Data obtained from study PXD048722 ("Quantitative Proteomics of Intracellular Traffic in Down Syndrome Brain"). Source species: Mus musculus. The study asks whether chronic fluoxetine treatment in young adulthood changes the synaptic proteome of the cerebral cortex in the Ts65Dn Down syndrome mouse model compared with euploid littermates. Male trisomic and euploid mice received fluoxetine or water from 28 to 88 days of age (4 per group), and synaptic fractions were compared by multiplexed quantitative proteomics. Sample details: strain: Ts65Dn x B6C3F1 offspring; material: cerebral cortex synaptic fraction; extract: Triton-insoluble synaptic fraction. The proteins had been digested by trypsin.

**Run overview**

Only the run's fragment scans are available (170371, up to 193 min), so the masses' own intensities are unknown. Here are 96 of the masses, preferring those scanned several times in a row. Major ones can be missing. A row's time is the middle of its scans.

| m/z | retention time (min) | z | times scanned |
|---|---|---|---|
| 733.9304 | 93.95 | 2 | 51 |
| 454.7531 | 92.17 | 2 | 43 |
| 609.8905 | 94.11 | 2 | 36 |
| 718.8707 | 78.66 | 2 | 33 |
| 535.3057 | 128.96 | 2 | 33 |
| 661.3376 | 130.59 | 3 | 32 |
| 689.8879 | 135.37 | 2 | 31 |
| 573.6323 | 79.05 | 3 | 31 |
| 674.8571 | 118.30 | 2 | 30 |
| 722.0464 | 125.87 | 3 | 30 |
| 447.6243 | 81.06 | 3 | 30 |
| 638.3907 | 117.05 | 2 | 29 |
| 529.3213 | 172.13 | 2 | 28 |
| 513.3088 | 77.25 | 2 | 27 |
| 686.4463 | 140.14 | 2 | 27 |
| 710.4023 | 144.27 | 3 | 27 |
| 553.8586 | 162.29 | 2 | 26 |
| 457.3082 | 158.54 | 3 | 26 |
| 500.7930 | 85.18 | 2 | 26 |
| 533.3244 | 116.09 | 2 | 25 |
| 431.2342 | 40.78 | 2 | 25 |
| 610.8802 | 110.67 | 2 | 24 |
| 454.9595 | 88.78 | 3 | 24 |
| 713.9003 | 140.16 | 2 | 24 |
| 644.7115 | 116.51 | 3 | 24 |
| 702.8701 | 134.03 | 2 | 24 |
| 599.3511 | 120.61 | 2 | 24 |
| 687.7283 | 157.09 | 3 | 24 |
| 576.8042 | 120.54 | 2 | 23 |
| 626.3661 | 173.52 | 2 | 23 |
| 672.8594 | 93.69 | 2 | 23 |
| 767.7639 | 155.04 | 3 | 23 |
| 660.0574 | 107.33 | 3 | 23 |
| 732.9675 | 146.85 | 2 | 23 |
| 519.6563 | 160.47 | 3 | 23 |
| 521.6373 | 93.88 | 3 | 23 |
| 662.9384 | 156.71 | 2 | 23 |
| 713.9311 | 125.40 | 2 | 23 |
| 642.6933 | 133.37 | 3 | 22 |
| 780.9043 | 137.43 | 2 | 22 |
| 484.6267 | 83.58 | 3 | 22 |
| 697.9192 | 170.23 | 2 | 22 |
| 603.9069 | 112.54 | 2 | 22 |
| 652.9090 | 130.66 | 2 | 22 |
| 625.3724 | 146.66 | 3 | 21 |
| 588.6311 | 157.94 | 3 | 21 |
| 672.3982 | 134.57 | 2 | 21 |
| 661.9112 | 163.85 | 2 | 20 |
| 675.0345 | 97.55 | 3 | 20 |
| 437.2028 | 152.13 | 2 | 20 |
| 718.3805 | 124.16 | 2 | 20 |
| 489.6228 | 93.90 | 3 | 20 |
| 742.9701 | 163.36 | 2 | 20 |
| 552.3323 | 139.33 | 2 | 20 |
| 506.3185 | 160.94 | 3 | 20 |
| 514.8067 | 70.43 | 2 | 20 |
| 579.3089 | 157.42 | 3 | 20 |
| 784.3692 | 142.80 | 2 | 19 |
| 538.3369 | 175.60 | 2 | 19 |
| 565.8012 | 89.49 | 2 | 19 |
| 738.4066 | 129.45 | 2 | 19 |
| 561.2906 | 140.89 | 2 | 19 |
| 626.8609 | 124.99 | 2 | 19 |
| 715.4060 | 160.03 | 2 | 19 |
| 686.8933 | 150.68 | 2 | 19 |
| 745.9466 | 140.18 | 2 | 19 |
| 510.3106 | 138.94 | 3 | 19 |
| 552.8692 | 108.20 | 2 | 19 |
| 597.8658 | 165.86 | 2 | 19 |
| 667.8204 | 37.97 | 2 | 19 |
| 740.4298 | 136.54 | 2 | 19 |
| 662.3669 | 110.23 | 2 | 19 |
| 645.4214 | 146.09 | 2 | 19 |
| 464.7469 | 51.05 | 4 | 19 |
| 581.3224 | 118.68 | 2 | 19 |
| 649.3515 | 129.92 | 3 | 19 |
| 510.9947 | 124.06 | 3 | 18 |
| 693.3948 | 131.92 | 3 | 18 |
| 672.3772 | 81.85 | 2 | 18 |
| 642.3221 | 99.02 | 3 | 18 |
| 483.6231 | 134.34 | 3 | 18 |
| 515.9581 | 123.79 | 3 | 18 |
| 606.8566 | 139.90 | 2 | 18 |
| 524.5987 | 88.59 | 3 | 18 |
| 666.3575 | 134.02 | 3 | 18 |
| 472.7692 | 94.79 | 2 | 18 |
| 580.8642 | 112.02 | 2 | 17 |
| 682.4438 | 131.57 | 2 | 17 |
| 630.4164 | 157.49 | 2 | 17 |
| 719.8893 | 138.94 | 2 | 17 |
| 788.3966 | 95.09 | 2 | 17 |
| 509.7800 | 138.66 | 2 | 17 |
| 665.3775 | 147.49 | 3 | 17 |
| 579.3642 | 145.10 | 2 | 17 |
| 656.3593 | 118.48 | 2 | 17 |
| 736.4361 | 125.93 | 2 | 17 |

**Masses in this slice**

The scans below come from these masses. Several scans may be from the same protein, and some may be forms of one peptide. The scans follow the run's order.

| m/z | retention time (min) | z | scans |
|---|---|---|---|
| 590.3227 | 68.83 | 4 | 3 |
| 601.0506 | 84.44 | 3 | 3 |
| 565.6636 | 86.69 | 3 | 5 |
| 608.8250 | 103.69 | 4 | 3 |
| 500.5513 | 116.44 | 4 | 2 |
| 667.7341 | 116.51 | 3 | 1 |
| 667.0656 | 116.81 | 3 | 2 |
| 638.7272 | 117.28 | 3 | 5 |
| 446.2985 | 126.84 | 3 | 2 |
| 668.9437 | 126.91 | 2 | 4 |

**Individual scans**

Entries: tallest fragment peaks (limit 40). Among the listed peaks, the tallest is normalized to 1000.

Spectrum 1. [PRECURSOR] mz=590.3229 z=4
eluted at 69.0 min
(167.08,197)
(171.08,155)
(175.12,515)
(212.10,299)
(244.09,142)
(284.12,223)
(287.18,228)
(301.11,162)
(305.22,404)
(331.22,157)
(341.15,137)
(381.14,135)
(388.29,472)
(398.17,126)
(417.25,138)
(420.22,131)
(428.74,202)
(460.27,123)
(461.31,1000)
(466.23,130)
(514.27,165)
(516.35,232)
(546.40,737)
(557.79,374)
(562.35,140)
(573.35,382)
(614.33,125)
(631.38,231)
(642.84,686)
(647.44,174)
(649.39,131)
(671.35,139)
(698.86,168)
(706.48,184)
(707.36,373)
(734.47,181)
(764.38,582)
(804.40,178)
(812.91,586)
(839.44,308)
Best hit: LK[+304.2071]TSPNEGLSGNPADLERR (prob. 99%)
Assignments: 175.12 y1, 212.10 PN internal, 244.09 NE internal, 284.12 PAD internal, 287.18 y4^2, 301.11 NEG internal, 305.22 whole tag, 331.22 y2, 341.15 PNE internal, 398.17 PNEG internal, 420.22 y7-17^2, 428.74 y7^2, 460.27 y3, 514.27 y9^2, 546.40 b2, 557.79 y10^2, 573.35 y4, 614.33 y11^2, 642.84 y12^2, 647.44 b3, 671.35 y5-17, 706.48 a4, 707.36 y13^2, 734.47 b4, 764.38 y14^2, 804.40 y15-17^2, 812.91 y15^2, 839.44 y7-17

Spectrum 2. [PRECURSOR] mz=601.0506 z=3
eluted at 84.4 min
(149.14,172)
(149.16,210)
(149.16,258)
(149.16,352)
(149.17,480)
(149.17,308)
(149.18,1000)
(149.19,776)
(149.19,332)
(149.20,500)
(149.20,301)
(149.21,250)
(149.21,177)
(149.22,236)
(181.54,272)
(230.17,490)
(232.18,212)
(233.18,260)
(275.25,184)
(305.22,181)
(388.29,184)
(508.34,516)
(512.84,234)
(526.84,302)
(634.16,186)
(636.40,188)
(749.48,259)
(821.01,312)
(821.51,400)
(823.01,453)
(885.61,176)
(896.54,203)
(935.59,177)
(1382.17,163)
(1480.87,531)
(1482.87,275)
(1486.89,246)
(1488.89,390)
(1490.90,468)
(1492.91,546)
Best hit: [+304.2071]-EK[+304.2071]SVLQGK[+304.2071] (prob. 75%) / something else (prob. 25%)
Assignments: 305.22 whole tag, 508.34 y2, 526.84 b4^2, 636.40 y3, 749.48 y4, 935.59 y6

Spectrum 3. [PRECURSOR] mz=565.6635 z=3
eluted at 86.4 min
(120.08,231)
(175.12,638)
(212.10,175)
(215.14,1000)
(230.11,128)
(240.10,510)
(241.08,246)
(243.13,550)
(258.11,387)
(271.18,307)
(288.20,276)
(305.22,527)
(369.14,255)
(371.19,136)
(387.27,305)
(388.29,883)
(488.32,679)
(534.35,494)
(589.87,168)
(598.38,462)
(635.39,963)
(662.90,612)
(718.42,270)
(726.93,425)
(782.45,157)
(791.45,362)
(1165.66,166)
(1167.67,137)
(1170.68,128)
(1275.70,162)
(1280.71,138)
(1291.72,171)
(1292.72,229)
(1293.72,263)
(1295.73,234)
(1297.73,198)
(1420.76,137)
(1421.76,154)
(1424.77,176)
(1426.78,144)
Best hit: IEQEQK[+304.2071]FTVIR (prob. 99%)
Assignments: 120.08 Imm-F, 175.12 y1, 215.14 a2, 230.11 EQ-28 internal, 240.10 EQ-18 internal, 243.13 b2, 258.11 EQ internal, 271.18 y2-17, 288.20 y2, 305.22 whole tag, 371.19 b3, 387.27 y3, 488.32 y4, 534.35 y6^2, 589.87 y7-17^2, 598.38 y7^2, 635.39 y5, 662.90 y8^2, 718.42 y9-17^2, 726.93 y9^2, 782.45 y10-18^2, 791.45 y10^2

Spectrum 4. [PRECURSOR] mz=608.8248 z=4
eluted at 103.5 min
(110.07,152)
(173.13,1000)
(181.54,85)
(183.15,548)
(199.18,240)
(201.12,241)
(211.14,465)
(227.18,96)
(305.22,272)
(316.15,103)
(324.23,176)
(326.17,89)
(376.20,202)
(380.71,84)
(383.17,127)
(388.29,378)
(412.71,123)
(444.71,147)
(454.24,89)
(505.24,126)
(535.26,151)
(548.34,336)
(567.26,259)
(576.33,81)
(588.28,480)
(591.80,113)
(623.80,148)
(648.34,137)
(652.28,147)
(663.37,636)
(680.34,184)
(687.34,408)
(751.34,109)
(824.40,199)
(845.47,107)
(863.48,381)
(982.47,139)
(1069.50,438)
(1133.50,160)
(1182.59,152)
Best hit: SLDK[+304.2071]DPLLLSGTHVM[+15.9949]EGSGR (prob. 99%)
Assignments: 110.07 Imm-H, 173.13 a2, 201.12 b2, 305.22 whole tag, 316.15 b3, 324.23 PLL internal, 326.17 DPL internal, 376.20 y4, 383.17 SGTH internal, 412.71 y8-64^2, 444.71 y8^2, 505.24 y5, 535.26 y11-64^2, 567.26 y11^2, 588.28 y6-64, 591.80 y12-64^2, 623.80 y12^2, 648.34 y13-64^2, 652.28 y6, 663.37 DK[+304.2071]D internal, 680.34 y13^2, 687.34 y7-64, 751.34 y7, 824.40 y8-64, 845.47 b5-18, 863.48 b5, 982.47 y10-64, 1069.50 y11-64, 1133.50 y11, 1182.59 y12-64

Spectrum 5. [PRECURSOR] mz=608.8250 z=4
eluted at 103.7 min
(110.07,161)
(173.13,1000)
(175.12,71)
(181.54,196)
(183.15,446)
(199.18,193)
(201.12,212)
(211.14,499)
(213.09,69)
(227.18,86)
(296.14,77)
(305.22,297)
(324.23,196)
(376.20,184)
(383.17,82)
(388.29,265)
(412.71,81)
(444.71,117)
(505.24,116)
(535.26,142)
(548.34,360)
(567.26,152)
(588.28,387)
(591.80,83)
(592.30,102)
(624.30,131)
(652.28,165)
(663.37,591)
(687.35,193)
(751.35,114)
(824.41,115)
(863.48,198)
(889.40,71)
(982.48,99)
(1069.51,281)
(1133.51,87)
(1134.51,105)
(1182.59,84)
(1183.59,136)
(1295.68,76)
The same precursor as scan 4 and at about the same time. The peaks in common include scan 4's b5, y4, y5, y6, y7, y8^2, y11 and y11^2.
Best hit: SLDK[+304.2071]DPLLLSGTHVM[+15.9949]EGSGR (prob. 90%)
Assignments: 110.07 Imm-H, 173.13 a2, 175.12 y1, 201.12 b2, 296.14 GTH internal, 305.22 whole tag, 324.23 PLL internal, 376.20 y4, 383.17 SGTH internal, 412.71 y8-64^2, 444.71 y8^2, 505.24 y5, 535.26 y11-64^2, 567.26 y11^2, 588.28 y6-64, 652.28 y6, 663.37 DK[+304.2071]D internal, 687.35 y7-64, 751.35 y7, 824.41 y8-64, 863.48 b5, 982.48 y10-64, 1069.51 y11-64, 1133.51 y11, 1134.51 y11 isotope, 1182.59 y12-64, 1295.68 y13-64

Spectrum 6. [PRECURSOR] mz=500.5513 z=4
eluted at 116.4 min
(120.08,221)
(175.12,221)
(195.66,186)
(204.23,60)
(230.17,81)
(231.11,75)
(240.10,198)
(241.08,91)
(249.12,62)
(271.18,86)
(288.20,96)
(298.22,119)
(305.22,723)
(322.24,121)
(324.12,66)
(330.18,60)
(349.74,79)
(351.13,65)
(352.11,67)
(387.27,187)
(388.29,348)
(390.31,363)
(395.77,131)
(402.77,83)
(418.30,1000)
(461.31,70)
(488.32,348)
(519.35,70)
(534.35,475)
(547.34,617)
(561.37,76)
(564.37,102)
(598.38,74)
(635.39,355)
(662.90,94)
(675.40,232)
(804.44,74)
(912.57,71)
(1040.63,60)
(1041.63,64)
Compared with scan 3, this peptide measures about 304.21 Da heavier. The peaks in common include scan 3's y1, y2, y3, y4, y5, y6^2, y7^2 and y8^2. Moved by the same mass: that scan's b2 to 547.34, b3 to 675.40.
Best hit: [+304.2071]-IEQEQK[+304.2071]FTVIR (prob. 99%)
Assignments: 120.08 Imm-F, 175.12 y1, 231.11 FT-18 internal, 249.12 FT internal, 271.18 y2-17, 288.20 y2, 305.22 whole tag, 387.27 y3, 390.31 a1, 418.30 b1, 488.32 y4, 519.35 a2, 534.35 y6^2, 547.34 b2, 561.37 QK[+304.2071] internal, 598.38 y7^2, 635.39 y5, 662.90 y8^2, 675.40 b3, 804.44 b4

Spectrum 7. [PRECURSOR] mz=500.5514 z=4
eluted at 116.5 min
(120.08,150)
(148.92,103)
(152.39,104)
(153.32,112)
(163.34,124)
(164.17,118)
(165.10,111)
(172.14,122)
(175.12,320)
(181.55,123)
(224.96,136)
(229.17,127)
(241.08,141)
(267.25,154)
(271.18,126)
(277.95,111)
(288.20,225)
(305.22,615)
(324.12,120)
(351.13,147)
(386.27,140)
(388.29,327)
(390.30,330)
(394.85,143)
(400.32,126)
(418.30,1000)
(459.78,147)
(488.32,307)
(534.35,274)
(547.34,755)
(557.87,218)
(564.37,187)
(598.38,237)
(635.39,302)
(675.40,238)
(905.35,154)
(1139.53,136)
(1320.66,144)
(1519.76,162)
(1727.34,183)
Same precursor as scan 6 and at about the same time. Recurring here: scan 6's b2, b3, y1, y2, y4, y5, y6^2 and y7^2.
Best hit: [+304.2071]-IEQEQK[+304.2071]FTVIR (prob. 99%)
Assignments: 120.08 Imm-F, 175.12 y1, 271.18 y2-17, 288.20 y2, 305.22 whole tag, 390.30 a1, 418.30 b1, 488.32 y4, 534.35 y6^2, 547.34 b2, 598.38 y7^2, 635.39 y5, 675.40 b3

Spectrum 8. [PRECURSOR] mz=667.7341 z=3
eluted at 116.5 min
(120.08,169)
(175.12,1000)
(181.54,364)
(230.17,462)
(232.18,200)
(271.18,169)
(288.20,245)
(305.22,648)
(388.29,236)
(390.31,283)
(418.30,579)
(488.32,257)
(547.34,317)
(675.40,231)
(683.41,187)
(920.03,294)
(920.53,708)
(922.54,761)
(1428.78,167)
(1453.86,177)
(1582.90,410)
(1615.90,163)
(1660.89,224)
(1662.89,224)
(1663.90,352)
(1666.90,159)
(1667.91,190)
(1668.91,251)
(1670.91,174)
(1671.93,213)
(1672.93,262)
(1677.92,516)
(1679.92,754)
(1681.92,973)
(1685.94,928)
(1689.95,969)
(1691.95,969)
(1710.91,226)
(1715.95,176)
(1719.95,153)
Best hit: [+304.2071]-IEQEQK[+304.2071]FTVIR isolated at M+2 (prob. 99%)
Assignments: 120.08 Imm-F, 175.12 y1, 271.18 y2-17, 288.20 y2, 305.22 whole tag, 390.31 a1, 418.30 b1, 488.32 y4, 547.34 b2, 675.40 b3

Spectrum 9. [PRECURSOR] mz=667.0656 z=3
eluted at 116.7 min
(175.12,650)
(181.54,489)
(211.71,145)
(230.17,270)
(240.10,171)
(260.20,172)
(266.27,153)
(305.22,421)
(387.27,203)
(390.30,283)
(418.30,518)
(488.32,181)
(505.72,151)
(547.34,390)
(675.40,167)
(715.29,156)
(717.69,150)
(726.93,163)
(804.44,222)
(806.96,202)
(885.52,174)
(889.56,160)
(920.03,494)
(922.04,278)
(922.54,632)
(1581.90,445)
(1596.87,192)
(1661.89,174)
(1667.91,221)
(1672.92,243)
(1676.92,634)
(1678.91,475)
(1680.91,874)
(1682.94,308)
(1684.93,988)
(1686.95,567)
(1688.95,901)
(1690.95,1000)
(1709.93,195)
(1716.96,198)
The same neutral mass as scan 6, in a different charge state and at about the same time. Recurring here: scan 6's b1, b2, b3, b4, y1, y3 and y4.
Best hit: [+304.2071]-IEQEQK[+304.2071]FTVIR (prob. 99%)
Assignments: 175.12 y1, 305.22 whole tag, 387.27 y3, 390.30 a1, 418.30 b1, 488.32 y4, 547.34 b2, 675.40 b3, 726.93 y9^2, 804.44 b4, 806.96 b8^2, 1581.90 y10

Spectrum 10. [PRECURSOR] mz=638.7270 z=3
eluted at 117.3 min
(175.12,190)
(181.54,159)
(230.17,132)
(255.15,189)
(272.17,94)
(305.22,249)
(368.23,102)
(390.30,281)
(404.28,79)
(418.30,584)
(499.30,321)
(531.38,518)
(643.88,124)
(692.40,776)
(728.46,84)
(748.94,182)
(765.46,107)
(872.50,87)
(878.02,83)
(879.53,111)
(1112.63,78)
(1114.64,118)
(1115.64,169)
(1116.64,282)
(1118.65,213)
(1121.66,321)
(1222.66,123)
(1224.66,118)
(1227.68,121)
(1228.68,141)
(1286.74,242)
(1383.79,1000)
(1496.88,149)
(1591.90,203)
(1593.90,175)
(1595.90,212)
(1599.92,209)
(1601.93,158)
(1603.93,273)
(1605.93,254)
Best hit: [+304.2071]-ILPPEK[+304.2071]EGGLPR (prob. 99%)
Assignments: 175.12 y1, 255.15 y2-17, 272.17 y2, 305.22 whole tag, 368.23 y3-17, 390.30 a1, 418.30 b1, 499.30 y5, 531.38 b2, 643.88 y9^2, 692.40 y10^2, 748.94 y11^2, 765.46 b9^2, 1286.74 y9, 1383.79 y10, 1496.88 y11

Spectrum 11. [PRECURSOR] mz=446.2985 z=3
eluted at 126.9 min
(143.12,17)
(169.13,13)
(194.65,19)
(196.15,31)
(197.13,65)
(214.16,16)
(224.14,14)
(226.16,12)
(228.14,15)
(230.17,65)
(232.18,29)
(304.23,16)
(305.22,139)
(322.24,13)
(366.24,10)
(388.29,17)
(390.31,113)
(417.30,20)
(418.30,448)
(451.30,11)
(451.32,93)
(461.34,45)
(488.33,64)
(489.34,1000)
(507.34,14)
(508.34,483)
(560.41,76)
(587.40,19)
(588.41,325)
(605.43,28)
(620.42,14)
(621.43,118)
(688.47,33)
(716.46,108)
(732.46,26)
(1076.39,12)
Best hit: [+304.2071]-LAVQIGK[+304.2071] (prob. 95%)
Assignments: 226.16 y1^2, 228.14 VQ internal, 305.22 whole tag, 390.31 a1, 418.30 b1, 451.32 y1, 461.34 a2, 489.34 b2, 508.34 y2, 560.41 a3, 588.41 b3, 621.43 y3, 688.47 a4, 716.46 b4, 732.46 y4-17

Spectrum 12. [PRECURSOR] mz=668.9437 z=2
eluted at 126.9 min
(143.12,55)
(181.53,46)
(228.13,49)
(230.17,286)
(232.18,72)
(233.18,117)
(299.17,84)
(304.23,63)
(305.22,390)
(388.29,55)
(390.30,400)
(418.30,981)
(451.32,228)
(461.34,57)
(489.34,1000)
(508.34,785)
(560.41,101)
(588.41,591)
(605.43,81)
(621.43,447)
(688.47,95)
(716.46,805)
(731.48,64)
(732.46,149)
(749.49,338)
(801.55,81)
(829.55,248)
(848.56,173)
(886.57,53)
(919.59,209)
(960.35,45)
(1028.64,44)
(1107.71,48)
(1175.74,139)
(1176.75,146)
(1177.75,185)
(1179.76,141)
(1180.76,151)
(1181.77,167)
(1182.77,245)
Same neutral mass as scan 11, in a different charge state and at about the same time. Recurring here: that scan's b1, b2, b3, b4, y1, y2 and y3.
Best hit: [+304.2071]-LAVQIGK[+304.2071] (prob. 99%)
Assignments: 228.13 VQ internal, 299.17 AVQ internal, 305.22 whole tag, 390.30 a1, 418.30 b1, 451.32 y1, 461.34 a2, 489.34 b2, 508.34 y2, 560.41 a3, 588.41 b3, 621.43 y3, 688.47 a4, 716.46 b4, 731.48 y4-18, 732.46 y4-17, 749.49 y4, 801.55 a5, 829.55 b5, 848.56 y5, 886.57 b6, 919.59 y6

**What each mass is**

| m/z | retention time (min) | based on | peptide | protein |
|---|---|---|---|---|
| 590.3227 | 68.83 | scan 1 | LK[+304.2071]TSPNEGLSGNPADLERR | Atp2b1 |
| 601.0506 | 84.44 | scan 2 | [+304.2071]-EK[+304.2071]SVLQGK[+304.2071] (uncertain) | Atp2b1 (or a close relative), if the peptide is right |
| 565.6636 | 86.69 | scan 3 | IEQEQK[+304.2071]FTVIR | Atp2b1 |
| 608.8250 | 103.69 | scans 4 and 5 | SLDK[+304.2071]DPLLLSGTHVM[+15.9949]EGSGR | Atp2b1 |
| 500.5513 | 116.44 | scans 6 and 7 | [+304.2071]-IEQEQK[+304.2071]FTVIR | Atp2b1 |
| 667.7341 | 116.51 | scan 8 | [+304.2071]-IEQEQK[+304.2071]FTVIR isolated at M+2 | Atp2b1 |
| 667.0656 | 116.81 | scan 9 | [+304.2071]-IEQEQK[+304.2071]FTVIR | Atp2b1 |
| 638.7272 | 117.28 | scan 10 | [+304.2071]-ILPPEK[+304.2071]EGGLPR | Atp2b1 |
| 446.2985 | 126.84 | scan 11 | [+304.2071]-LAVQIGK[+304.2071] | Atp2b1 (or a close relative) |
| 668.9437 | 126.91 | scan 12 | [+304.2071]-LAVQIGK[+304.2071] | Atp2b1 (or a close relative) |

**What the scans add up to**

- Scans 1, 3, 4, 5, 6, 7, 8, 9, 10, 11 and 12: 5 peptides of Plasma membrane calcium-transporting ATPase 1 (Atp2b1, G5E829). These scans cover residues 63-81, 188-198, 253-272, 369-375 and 528-539 of its 1220 residues. 1 of the peptides could also come from a close relative. Scan 2 may belong here too.